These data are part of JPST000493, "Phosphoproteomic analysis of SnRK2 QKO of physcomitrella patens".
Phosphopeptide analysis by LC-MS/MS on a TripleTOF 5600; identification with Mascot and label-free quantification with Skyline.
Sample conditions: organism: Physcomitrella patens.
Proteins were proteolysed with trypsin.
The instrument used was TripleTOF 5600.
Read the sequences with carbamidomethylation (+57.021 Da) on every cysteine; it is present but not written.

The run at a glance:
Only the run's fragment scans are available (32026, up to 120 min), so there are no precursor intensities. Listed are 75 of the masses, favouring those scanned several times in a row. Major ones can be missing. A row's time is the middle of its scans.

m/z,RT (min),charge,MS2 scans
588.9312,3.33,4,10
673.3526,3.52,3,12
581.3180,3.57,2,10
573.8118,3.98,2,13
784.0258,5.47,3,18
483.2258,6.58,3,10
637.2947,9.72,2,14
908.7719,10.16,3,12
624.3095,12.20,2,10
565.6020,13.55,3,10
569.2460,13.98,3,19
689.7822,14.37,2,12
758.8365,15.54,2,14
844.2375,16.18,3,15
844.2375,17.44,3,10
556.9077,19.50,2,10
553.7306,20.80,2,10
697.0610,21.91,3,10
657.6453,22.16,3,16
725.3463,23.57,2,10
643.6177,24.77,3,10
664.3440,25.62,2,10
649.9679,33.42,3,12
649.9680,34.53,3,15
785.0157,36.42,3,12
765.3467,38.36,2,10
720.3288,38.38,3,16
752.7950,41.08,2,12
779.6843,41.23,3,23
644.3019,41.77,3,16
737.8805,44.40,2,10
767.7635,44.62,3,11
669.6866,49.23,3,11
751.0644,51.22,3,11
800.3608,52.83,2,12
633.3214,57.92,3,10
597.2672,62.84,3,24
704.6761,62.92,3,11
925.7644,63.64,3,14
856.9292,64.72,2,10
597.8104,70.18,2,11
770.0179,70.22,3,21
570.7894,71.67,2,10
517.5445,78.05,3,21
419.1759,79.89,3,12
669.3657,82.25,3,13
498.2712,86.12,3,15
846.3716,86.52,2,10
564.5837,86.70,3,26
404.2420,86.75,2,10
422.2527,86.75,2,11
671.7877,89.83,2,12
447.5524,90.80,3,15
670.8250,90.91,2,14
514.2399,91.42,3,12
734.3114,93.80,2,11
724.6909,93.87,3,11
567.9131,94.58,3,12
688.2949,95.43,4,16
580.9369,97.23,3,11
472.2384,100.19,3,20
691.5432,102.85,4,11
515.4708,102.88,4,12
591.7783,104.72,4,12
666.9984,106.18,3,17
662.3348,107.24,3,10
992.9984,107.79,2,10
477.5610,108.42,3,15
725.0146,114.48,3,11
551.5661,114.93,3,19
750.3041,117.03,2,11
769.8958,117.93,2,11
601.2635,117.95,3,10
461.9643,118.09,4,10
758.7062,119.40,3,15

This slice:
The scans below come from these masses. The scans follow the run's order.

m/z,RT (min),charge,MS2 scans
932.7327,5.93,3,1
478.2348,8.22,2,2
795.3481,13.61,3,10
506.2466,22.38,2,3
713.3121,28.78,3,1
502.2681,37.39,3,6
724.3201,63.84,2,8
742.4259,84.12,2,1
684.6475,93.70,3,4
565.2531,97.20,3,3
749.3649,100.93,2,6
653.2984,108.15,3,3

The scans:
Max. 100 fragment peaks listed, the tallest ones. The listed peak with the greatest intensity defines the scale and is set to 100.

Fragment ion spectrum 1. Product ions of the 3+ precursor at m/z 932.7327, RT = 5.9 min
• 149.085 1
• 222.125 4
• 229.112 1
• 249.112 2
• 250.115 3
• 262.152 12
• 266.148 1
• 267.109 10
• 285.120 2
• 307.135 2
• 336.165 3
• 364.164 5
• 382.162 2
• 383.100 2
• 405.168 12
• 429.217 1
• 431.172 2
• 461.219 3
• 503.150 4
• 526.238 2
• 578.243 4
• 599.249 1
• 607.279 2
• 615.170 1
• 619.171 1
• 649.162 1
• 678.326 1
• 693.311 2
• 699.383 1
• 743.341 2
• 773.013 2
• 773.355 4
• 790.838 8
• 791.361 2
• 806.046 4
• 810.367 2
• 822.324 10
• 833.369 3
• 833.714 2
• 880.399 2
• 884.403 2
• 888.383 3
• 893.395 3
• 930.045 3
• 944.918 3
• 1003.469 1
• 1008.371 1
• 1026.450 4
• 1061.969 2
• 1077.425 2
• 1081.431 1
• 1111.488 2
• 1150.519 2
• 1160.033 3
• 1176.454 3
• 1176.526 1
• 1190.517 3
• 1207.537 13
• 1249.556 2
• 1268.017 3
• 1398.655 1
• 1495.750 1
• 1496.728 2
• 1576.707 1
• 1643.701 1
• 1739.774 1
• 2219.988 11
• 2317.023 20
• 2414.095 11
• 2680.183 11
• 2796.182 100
Interpretation: GGST(ph)PPPAYEEAVQRPAADEDSNDSR - low, 60%; GGS(ph)TPPPAYEEAVQRPAADEDSNDSR - low, 40%
Labelled peaks for the leading candidate:
- y2, 262.152
- y5, 578.243
- y7, 822.324
- y9, 1008.371
- y16^2, 880.399
- y17^2, 944.918
- y18^2, 1026.450
- y19^2, 1061.969
- y20, 2219.988
- y21, 2317.023
- y22, 2414.095
- y22^2, 1207.537
- b4, 383.100
- b24^2, 1268.017
- y21-17^2, 1150.519
- b4-98, 285.120
- b9-98, 810.367
- b20-98^2, 1003.469
- parent, 2796.182
- internal PPA, 266.148

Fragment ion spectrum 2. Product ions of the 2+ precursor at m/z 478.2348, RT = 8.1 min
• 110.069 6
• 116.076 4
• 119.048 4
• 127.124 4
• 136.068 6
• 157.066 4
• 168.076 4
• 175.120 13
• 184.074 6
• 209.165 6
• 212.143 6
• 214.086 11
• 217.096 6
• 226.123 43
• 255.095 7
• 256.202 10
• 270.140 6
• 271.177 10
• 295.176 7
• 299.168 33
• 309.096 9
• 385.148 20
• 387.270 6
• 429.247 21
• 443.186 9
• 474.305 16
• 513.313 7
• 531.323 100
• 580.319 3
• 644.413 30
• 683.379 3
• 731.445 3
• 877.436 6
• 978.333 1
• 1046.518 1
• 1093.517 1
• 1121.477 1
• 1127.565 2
Interpretation: S(ph)GSLGSVLR - high, 90%; SGS(ph)LGSVLR - very low, 5%
Labelled peaks for the leading candidate:
- y1, 175.120
- y3, 387.270
- y4, 474.305
- y5, 531.323
- y6, 644.413
- y7, 731.445
- y2-17, 271.177
- y5-18, 513.313
- b3-98, 214.086
- b8-98, 683.379
- parent-98^2, 429.247

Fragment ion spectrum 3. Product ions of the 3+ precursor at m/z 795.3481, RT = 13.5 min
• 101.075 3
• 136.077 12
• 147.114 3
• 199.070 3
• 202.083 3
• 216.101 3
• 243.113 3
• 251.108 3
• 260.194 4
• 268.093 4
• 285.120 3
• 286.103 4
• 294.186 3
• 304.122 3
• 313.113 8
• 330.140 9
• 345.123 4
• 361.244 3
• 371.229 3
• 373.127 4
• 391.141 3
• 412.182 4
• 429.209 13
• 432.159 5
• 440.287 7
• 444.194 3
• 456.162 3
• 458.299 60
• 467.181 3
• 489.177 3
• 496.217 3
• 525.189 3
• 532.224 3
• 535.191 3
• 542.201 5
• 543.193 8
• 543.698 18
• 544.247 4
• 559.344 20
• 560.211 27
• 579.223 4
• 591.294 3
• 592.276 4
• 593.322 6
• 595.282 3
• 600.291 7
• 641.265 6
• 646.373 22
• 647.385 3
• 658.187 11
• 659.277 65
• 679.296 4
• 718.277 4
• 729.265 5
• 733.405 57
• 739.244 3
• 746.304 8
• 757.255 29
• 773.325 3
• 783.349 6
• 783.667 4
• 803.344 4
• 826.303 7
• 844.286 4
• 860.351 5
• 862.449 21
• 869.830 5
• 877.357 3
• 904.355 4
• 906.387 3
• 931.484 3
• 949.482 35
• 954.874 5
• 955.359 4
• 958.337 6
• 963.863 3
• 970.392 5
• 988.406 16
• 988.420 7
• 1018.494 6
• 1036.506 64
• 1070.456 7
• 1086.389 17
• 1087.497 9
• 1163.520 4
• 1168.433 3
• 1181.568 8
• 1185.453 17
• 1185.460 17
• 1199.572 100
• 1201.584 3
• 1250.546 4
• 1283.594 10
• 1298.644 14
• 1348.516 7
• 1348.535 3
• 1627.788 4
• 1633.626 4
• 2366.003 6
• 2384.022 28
Interpretation: SQS(ph)M(ox)GAVSNQVYSSESSTPTLK - moderate, 80%; S(ph)QSM(ox)GAVSNQVYSSESSTPTLK - very low, 20%
Labelled peaks for the leading candidate:
- y1, 147.114
- y2, 260.194
- y3, 361.244
- y4, 458.299
- y5, 559.344
- y6, 646.373
- y7, 733.405
- y8, 862.449
- y9, 949.482
- y10, 1036.506
- y11, 1199.572
- y11^2, 600.291
- y12, 1298.644
- y15, 1627.788
- b2, 216.101
- b6, 658.187
- b7, 757.255
- b8, 844.286
- b9, 958.337
- b10, 1086.389
- b11, 1185.460
- b12, 1348.516
- y4-18, 440.287
- y9-18, 931.484
- y10-18, 1018.494
- y11-18, 1181.568
- y11-18^2, 591.294
- b2-17, 199.070
- b3-98, 285.120
- b4-98, 432.159
- b5-98, 489.177
- b6-98, 560.211
- b7-98, 659.277
- b7-18, 739.244
- b8-98, 746.304
- b9-98, 860.351
- b10-98, 988.420
- b11-98, 1087.497
- b11-17, 1168.433
- b12-98, 1250.546
- b15-18, 1633.626
- a7, 729.265
- parent, 2384.022
- internal SN, 202.083
- internal SNQ, 330.140
- internal VSNQ, 429.209
- immonium Y, 136.077

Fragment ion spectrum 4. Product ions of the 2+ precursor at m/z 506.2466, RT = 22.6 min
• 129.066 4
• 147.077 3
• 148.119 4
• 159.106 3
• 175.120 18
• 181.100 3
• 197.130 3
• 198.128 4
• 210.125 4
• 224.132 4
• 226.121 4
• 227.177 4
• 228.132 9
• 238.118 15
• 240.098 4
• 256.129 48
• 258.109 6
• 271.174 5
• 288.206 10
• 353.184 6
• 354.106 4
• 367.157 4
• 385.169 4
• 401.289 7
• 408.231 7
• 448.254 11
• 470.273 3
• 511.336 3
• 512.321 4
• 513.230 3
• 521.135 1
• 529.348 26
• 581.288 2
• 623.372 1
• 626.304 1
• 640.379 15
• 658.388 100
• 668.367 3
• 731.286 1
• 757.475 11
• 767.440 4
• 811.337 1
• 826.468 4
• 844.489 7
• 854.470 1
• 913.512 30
Interpretation: S(ph)SVEQLLR - moderate, 75%; SS(ph)VEQLLR - very low, 20%
Labelled peaks for the leading candidate:
- y1, 175.120
- y2, 288.206
- y3, 401.289
- y4, 529.348
- y5, 658.388
- y7, 844.489
- b3, 354.106
- y2-17, 271.174
- y4-18, 511.336
- y4-17, 512.321
- y5-18, 640.379
- y7-18, 826.468
- b3-98, 256.129
- b4-98, 385.169
- b5-98, 513.230
- internal LL, 227.177
- internal EQ-18, 240.098
- internal EQ, 258.109

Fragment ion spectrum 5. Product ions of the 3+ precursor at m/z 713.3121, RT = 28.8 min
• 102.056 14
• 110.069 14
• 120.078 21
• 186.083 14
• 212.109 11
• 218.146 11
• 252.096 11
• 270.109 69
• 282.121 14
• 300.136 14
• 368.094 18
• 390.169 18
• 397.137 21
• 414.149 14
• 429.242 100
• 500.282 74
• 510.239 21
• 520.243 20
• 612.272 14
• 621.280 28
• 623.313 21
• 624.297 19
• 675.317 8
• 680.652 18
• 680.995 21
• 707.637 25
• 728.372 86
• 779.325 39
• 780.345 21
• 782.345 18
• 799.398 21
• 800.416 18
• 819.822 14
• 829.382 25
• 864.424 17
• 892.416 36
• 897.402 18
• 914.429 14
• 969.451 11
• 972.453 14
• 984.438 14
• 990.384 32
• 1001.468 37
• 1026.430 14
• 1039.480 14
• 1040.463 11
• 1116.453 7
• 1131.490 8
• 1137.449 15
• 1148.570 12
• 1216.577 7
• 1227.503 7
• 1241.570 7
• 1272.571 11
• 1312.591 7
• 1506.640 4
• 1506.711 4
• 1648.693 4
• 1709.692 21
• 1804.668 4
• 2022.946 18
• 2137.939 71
Interpretation: S(ph)AELSGHDIFSDANNAPNAK - very high, 99%
Labelled peaks:
- y2, 218.146
- y4, 429.242
- y5, 500.282
- y7, 728.372
- y8, 799.398
- y9, 914.429
- y10, 1001.468
- y16^2, 829.382
- b9, 990.384
- b10, 1137.449
- b15^2, 819.822
- b16, 1709.692
- y9-17, 897.402
- y10-17, 984.438
- y11-17, 1131.490
- b3-98, 270.109
- b8-98, 779.325
- b8-98^2, 390.169
- b9-98, 892.416
- b10-98, 1039.480
- b10-98^2, 520.243
- b12-98^2, 621.280
- b13-98, 1312.591
- parent-98^3, 680.652
- parent-17^3, 707.637
- internal SGH, 282.121
- immonium H, 110.069

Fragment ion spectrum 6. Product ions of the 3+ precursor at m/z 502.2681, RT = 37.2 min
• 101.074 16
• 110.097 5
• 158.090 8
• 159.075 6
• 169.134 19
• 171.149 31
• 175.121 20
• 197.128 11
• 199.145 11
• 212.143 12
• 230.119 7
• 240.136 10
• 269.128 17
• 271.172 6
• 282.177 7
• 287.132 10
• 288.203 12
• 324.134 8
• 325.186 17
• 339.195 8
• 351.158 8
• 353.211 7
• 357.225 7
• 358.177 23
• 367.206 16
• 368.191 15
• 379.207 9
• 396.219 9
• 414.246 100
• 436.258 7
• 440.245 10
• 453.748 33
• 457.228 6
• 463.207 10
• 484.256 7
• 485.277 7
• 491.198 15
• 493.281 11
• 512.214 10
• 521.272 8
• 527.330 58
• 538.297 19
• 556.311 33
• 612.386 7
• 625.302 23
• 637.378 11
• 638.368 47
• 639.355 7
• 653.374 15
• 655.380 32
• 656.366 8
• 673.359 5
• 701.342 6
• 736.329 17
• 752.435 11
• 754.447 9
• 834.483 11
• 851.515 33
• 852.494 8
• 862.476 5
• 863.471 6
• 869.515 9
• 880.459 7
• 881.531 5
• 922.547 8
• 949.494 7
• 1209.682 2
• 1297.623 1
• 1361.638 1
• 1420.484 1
Interpretation: VVGTQAPVQLGS(ph)LR - very high, 99%
Labelled peaks:
- y1, 175.121
- y2, 288.203
- y4, 512.214
- y5, 625.302
- y8, 949.494
- b2, 199.145
- b5, 485.277
- b6, 556.311
- b7, 653.374
- b8, 752.435
- y1-17, 158.090
- y2-17, 271.172
- y3-98, 357.225
- y4-98, 414.246
- y5-98, 527.330
- y6-98, 655.380
- y6-17, 736.329
- y7-98, 754.447
- y8-98, 851.515
- y9-98, 922.547
- b6-18, 538.297
- b9-18, 862.476
- b9-17, 863.471
- a2, 171.149
- internal PV-28, 169.134
- internal PV, 197.128
- internal GTQA, 358.177

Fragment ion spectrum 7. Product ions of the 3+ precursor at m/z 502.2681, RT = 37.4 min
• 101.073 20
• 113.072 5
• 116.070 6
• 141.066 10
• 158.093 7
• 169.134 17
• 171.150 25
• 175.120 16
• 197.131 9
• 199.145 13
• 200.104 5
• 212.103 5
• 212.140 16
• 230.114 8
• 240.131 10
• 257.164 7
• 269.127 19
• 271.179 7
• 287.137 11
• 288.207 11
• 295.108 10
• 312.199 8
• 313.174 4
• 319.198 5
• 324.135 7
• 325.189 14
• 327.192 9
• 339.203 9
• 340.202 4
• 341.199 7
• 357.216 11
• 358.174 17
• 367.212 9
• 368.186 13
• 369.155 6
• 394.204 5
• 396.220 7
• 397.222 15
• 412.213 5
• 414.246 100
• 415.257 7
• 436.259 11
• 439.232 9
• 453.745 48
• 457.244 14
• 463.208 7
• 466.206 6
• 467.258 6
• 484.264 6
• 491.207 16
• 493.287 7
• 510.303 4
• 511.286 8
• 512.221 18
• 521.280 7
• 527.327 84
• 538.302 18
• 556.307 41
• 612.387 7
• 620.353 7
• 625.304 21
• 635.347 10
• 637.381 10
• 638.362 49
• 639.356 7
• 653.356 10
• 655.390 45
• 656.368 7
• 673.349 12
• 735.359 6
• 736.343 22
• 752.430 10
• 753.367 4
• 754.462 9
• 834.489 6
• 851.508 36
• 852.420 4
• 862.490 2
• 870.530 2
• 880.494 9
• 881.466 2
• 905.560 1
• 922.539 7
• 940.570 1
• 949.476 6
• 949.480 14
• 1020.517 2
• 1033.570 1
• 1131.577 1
Same precursor as scan 6 and at about the same time. The peaks in common include that scan's b2, b6, b8, y1, y2, y4, y5 and y8.
Interpretation: VVGTQAPVQLGS(ph)LR - very high, 99%
Labelled peaks:
- y1, 175.120
- y2, 288.207
- y4, 512.221
- y5, 625.304
- y6, 753.367
- y7, 852.420
- y8, 949.480
- y9, 1020.517
- b2, 199.145
- b4, 357.216
- b6, 556.307
- b7, 653.356
- b8, 752.430
- b9, 880.494
- y1-17, 158.093
- y2-17, 271.179
- y4-98, 414.246
- y5-98, 527.327
- y6-98, 655.390
- y6-18, 735.359
- y6-17, 736.343
- y6-18^2, 368.186
- y7-98, 754.462
- y8-98, 851.508
- y9-98, 922.539
- y10-17, 1131.577
- b4-18, 339.203
- b5-18, 467.258
- b6-18, 538.302
- b7-18, 635.347
- b9-18, 862.490
- b11-17, 1033.570
- a2, 171.150
- internal QA, 200.104
- internal TQ-18, 212.103
- internal TQ, 230.114
- internal GTQ-18, 269.127
- internal GTQ, 287.137
- internal PVQ, 325.189
- internal GTQA, 358.174
- internal QAPV, 396.220

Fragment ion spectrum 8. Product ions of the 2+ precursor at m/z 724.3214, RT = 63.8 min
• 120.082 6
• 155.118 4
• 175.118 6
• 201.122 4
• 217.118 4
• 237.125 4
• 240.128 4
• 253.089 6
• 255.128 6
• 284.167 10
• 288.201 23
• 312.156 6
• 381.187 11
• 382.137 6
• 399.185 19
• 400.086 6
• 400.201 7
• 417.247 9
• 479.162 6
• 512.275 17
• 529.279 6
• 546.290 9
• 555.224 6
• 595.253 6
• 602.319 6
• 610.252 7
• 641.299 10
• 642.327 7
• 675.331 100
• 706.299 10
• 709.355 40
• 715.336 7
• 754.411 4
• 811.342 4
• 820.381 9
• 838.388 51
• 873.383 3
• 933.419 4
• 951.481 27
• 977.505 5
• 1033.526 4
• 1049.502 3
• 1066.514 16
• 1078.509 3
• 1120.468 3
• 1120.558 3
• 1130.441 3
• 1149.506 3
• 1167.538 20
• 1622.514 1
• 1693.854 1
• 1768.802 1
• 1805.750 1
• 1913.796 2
Interpretation: S(ph)LTDLEYEELR - high, 90%; SLT(ph)DLEYEELR - very low, 5%
Labelled peaks for the leading candidate:
- y1, 175.118
- y2, 288.201
- y3, 417.247
- y4, 546.290
- y5, 709.355
- y6, 838.388
- y7, 951.481
- y8, 1066.514
- y9, 1167.538
- b3, 382.137
- b5, 610.252
- y6-18, 820.381
- b4-98, 399.185
- b4-18, 479.162
- b5-98, 512.275
- b8-98, 933.419
- parent-98^2, 675.331

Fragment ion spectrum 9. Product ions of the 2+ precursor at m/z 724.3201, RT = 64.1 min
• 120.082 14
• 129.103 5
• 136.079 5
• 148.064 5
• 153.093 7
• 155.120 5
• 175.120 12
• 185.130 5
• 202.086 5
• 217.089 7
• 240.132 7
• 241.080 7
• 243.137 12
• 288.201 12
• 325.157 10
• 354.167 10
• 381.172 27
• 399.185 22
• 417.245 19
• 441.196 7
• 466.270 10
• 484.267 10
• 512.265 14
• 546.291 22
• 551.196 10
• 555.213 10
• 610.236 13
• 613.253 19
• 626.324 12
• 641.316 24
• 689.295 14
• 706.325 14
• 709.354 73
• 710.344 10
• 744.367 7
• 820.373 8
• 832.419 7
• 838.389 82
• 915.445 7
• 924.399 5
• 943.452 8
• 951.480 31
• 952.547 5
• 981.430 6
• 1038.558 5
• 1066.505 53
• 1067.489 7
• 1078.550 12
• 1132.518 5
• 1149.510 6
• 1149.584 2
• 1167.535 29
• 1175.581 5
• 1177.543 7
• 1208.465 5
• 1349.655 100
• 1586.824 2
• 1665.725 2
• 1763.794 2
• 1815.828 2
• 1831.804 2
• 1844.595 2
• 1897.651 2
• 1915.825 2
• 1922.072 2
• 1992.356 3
The same precursor as scan 8 and at about the same time. Recurring here: scan 8's y2, y3, y4, y5, y6, y7, y8 and y9.
Interpretation: S(ph)LTDLEYEELR - very high, 98%
Labelled peaks:
- y1, 175.120
- y2, 288.201
- y3, 417.245
- y4, 546.291
- y5, 709.354
- y6, 838.389
- y7, 951.480
- y8, 1066.505
- y9, 1167.535
- b5, 610.236
- y6-18, 820.373
- b4-98, 399.185
- b5-98, 512.265
- b6-98, 641.316
- internal EYEE, 551.196

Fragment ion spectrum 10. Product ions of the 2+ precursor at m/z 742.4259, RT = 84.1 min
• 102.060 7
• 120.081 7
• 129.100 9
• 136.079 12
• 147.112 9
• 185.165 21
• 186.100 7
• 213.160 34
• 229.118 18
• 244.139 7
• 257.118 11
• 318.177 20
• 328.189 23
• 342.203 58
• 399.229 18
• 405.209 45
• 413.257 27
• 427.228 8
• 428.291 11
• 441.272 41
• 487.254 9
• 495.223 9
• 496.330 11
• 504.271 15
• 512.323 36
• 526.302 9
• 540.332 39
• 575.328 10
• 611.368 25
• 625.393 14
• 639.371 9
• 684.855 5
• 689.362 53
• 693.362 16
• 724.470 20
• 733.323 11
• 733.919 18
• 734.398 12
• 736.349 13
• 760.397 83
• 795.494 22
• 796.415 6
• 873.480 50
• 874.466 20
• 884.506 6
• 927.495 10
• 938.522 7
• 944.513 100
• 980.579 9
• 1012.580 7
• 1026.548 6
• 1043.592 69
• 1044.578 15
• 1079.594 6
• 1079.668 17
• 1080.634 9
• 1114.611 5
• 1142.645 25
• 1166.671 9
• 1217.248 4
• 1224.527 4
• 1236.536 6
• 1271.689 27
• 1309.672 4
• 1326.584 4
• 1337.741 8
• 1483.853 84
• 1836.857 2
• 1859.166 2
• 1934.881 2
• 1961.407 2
Interpretation: LVEVVAIANAVSGNK - very high, 99%
Labelled peaks:
- y1, 147.112
- y3, 318.177
- y4, 405.209
- y5, 504.271
- y7, 689.362
- y8, 760.397
- y9, 873.480
- y10, 944.513
- y11, 1043.592
- y12, 1142.645
- y13, 1271.689
- b2, 213.160
- b3, 342.203
- b4, 441.272
- b5, 540.332
- b6, 611.368
- b7, 724.470
- b8, 795.494
- b10, 980.579
- b12, 1166.671
- b14, 1337.741
- y1-18, 129.100
- y5-17, 487.254
- y10-17, 927.495
- y11-17, 1026.548
- a2, 185.165
- parent-17^2, 733.919
- parent, 1483.853
- internal VE, 229.118
- internal VEV, 328.189

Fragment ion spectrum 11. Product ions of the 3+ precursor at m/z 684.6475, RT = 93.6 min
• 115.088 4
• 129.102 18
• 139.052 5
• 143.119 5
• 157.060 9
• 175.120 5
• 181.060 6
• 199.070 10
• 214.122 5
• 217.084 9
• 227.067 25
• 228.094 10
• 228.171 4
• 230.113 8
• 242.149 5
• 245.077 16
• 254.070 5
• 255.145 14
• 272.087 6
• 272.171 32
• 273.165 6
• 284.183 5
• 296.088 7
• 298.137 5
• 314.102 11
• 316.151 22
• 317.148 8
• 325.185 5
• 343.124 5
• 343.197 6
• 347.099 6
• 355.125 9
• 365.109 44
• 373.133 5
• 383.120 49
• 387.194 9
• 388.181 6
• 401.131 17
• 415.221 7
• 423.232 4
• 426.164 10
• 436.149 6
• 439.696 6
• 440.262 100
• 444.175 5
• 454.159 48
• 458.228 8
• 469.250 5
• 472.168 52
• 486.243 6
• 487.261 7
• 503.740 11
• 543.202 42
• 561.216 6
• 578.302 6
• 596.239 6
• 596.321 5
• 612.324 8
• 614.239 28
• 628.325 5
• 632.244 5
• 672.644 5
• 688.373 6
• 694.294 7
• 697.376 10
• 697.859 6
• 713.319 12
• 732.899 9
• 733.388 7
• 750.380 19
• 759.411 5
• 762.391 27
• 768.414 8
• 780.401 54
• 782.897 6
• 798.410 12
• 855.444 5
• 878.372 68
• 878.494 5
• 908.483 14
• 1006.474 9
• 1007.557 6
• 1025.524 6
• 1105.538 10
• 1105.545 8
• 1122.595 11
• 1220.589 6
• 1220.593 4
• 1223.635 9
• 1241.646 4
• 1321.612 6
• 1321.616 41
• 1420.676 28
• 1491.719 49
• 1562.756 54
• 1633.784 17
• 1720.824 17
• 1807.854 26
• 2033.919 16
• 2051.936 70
Interpretation: EDSSAAAVTDVKPSS(ph)SPAPR - moderate, 65%; EDSSAAAVTDVKPSSS(ph)PAPR - very low, 35%
Labelled peaks for the leading candidate:
- y1, 175.120
- y2, 272.171
- y4, 440.262
- y6, 694.294
- y8, 878.372
- y8^2, 439.696
- y9, 1006.474
- y9^2, 503.740
- y10, 1105.538
- y12, 1321.616
- y13, 1420.676
- y14, 1491.719
- y15, 1562.756
- y16, 1633.784
- y17, 1720.824
- y18, 1807.854
- b2, 245.077
- b6, 561.216
- b7, 632.244
- y2-17, 255.145
- y4-17, 423.232
- y6-98, 596.321
- y8-98, 780.401
- y9-98, 908.483
- y10-98, 1007.557
- y11-98, 1122.595
- y12-98, 1223.635
- y12-98^2, 612.324
- y14-98^2, 697.376
- y15-98^2, 732.899
- y16-98^2, 768.414
- y18-98^2, 855.444
- b2-18, 227.067
- b3-18, 314.102
- b4-18, 401.131
- b5-18, 472.168
- b6-18, 543.202
- b7-18, 614.239
- b8-18, 713.319
- a2, 217.084
- parent, 2051.936
- internal VK, 228.171
- internal SAA, 230.113
- internal AAV, 242.149
- internal VTD, 316.151
- internal SSAA, 317.148
- internal DVK, 343.197
- internal VTDV, 415.221

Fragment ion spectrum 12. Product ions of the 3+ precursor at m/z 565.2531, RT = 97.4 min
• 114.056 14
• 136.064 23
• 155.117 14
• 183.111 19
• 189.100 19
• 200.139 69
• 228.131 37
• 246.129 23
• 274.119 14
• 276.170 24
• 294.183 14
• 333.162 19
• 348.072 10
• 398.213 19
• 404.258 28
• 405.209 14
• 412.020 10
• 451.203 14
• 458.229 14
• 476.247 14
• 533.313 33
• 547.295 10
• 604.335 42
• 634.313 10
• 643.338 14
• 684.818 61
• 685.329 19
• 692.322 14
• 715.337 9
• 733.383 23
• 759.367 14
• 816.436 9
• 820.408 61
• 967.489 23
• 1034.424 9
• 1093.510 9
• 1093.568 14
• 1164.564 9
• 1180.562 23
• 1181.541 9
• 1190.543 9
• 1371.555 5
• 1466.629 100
Interpretation: NLTSSGS(ph)FSEAETRK - very low, 30%; NLTS(ph)SGSFSEAETRK - very low, 30%; NLTSS(ph)GSFSEAETRK - very low, 25%; NLT(ph)SSGSFSEAETRK - very low, 10%
Labelled peaks for the leading candidate:
- y3, 404.258
- y4, 533.313
- y5, 604.335
- y6, 733.383
- y7, 820.408
- y8, 967.489
- y13, 1466.629
- b2, 228.131
- y10-98, 1093.510
- y11-98, 1180.562
- y13-98^2, 684.818
- a2, 200.139

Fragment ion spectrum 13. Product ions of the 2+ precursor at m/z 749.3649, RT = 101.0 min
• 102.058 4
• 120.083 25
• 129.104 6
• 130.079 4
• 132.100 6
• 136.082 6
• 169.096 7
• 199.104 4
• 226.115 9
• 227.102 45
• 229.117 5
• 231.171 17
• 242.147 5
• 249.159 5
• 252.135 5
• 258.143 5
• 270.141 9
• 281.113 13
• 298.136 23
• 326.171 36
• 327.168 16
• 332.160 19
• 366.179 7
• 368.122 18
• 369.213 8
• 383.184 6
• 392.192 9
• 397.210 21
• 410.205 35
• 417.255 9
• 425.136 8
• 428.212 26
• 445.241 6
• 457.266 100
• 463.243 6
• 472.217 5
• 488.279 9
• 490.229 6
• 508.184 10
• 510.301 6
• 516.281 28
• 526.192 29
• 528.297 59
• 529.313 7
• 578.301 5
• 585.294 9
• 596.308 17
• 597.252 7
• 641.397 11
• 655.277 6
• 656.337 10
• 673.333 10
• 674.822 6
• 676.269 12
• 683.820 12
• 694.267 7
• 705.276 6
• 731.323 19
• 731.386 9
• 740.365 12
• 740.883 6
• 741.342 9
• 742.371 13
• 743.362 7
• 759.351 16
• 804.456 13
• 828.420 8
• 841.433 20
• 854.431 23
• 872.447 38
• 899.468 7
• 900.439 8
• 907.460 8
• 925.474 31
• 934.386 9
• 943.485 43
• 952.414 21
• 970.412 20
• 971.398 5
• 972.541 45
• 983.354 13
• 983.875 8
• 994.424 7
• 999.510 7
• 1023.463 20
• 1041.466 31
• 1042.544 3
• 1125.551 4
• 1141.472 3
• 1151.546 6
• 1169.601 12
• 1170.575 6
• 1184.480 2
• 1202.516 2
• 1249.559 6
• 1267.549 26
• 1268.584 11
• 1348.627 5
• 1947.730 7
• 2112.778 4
Interpretation: ST(ph)VGTPAYIAPEVL - low, 60%; S(ph)TVGTPAYIAPEVL - very low, 35%
Labelled peaks for the leading candidate:
- y1, 132.100
- y2, 231.171
- y4, 457.266
- y5, 528.297
- y6, 641.397
- y7, 804.456
- y9, 972.541
- b3, 368.122
- b4, 425.136
- b5, 526.192
- b7, 694.267
- b9, 970.412
- b10, 1041.466
- b12, 1267.549
- y5-18, 510.301
- b3-98, 270.141
- b4-98, 327.168
- b5-98, 428.212
- b5-18, 508.184
- b7-98, 596.308
- b7-18, 676.269
- b9-98, 872.447
- b9-18, 952.414
- b10-98, 943.485
- b10-18, 1023.463
- b12-98, 1169.601
- b12-18, 1249.559
- b13-18, 1348.627
- parent-18^2, 740.365
- internal PA, 169.096
- internal PE, 227.102
- internal EV, 229.117
- internal VGT, 258.143
- internal PEV, 326.171
- internal PAY, 332.160
- internal APEV, 397.210
- internal PAYIA, 516.281

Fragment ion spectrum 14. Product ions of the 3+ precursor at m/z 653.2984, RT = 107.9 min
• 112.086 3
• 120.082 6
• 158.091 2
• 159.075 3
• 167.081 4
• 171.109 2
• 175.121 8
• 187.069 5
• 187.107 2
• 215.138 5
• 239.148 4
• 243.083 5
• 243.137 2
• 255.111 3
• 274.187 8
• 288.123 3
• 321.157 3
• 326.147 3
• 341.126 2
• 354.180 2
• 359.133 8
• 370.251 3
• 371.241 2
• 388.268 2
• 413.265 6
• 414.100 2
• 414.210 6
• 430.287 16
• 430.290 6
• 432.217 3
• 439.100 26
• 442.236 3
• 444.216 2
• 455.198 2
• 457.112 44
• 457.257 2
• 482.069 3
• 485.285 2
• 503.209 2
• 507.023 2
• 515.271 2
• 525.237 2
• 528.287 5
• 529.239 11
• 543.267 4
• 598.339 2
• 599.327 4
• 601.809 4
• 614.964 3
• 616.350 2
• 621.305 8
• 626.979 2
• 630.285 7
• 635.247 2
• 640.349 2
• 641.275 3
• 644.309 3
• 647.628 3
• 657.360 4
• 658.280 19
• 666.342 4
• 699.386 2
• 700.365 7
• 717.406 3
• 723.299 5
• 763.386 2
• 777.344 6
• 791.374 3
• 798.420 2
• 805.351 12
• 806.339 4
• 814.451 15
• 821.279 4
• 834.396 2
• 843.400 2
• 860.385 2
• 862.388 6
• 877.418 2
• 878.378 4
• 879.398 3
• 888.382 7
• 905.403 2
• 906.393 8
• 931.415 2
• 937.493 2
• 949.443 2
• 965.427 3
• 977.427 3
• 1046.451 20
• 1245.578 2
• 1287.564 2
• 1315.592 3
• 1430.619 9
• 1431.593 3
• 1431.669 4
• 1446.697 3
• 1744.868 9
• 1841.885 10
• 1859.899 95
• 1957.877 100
Interpretation: DAARDEFTAS(ph)PTADVRR - very high, 98%
Labelled peaks:
- y1, 175.121
- y3, 430.287
- y5, 616.350
- y6, 717.406
- y7, 814.451
- b2, 187.069
- b4, 414.210
- b5, 529.239
- b6, 658.280
- b7, 805.351
- b8, 906.393
- b9, 977.427
- y1-17, 158.091
- y3-17, 413.265
- y4-17, 528.287
- y5-18, 598.339
- y5-17, 599.327
- y6-18, 699.386
- y6-17, 700.365
- y8-98^2, 442.236
- y11-98^2, 601.809
- y12-98^2, 666.342
- y13-98, 1446.697
- y15-18^2, 877.418
- y16-98, 1744.868
- b8-18, 888.382
- b10-98, 1046.451
- b13-98, 1315.592
- b14-98, 1430.619
- b16-98^2, 843.400
- a2, 159.075
- a6, 630.285
- parent-17^3, 647.628
- parent, 1957.877
- immonium R-17, 112.086
- immonium F, 120.082

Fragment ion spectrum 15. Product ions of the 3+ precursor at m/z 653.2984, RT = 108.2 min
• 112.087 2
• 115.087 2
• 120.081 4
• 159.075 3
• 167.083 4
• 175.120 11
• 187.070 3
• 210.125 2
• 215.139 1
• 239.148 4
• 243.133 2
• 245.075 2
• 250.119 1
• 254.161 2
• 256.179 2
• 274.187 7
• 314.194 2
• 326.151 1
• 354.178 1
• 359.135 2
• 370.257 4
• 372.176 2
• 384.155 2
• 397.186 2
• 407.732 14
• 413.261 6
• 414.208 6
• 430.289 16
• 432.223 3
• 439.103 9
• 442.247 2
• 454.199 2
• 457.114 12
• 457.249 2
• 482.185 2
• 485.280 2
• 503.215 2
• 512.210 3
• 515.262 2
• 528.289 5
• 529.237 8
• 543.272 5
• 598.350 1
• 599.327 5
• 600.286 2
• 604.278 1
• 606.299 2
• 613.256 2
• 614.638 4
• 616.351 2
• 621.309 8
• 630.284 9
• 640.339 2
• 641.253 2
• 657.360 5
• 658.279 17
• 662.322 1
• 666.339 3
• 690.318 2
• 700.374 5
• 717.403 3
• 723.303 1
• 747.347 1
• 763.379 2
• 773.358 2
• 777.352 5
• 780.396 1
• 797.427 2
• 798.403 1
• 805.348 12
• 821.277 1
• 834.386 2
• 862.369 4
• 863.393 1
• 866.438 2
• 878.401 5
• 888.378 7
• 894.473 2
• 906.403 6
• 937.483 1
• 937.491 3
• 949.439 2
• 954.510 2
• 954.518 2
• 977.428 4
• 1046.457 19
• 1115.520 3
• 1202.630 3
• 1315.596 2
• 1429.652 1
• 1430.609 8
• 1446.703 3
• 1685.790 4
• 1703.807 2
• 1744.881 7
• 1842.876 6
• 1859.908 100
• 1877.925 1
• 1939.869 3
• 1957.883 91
Same precursor as scan 14 and at about the same time. The peaks in common include scan 14's b6, b7, b8, b9, y1, y3, y5 and y6.
Interpretation: DAARDEFTAS(ph)PTADVRR - very high, 99%
Labelled peaks:
- y1, 175.120
- y3, 430.289
- y5, 616.351
- y6, 717.403
- y7^2, 407.732
- y12, 1429.652
- y16, 1842.876
- b2, 187.070
- b4, 414.208
- b5, 529.237
- b6, 658.279
- b7, 805.348
- b8, 906.403
- b9, 977.428
- y2-17, 314.194
- y3-17, 413.261
- y4-17, 528.289
- y5-18, 598.350
- y5-17, 599.327
- y6-17, 700.374
- y7-17, 797.427
- y8-98^2, 442.247
- y9-98, 954.510
- y11-98, 1202.630
- y12-98^2, 666.339
- y13-98, 1446.703
- y16-98, 1744.881
- b4-17, 397.186
- b5-17, 512.210
- b6-17, 641.253
- b8-18, 888.378
- b10-98, 1046.457
- b13-98, 1315.596
- b14-98, 1430.609
- b16-98, 1685.790
- a2, 159.075
- a6, 630.284
- a7, 777.352
- a8, 878.401
- a9, 949.439
- parent, 1957.883
- internal PTADVR, 640.339
- immonium R-17, 112.087
- immonium F, 120.081

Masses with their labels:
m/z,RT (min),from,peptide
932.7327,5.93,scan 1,GGST(ph)PPPAYEEAVQRPAADEDSNDSR (site uncertain)
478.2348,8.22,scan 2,S(ph)GSLGSVLR (site uncertain)
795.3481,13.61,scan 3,SQS(ph)M(ox)GAVSNQVYSSESSTPTLK (site uncertain)
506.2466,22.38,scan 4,S(ph)SVEQLLR (site uncertain)
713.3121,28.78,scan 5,S(ph)AELSGHDIFSDANNAPNAK
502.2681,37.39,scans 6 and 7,VVGTQAPVQLGS(ph)LR
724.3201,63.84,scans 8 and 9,S(ph)LTDLEYEELR
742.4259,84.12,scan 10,LVEVVAIANAVSGNK
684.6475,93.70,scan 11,EDSSAAAVTDVKPSS(ph)SPAPR (site uncertain)
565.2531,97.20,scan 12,NLTSSGS(ph)FSEAETRK (site uncertain)
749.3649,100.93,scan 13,ST(ph)VGTPAYIAPEVL (site uncertain)
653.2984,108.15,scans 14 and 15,DAARDEFTAS(ph)PTADVRR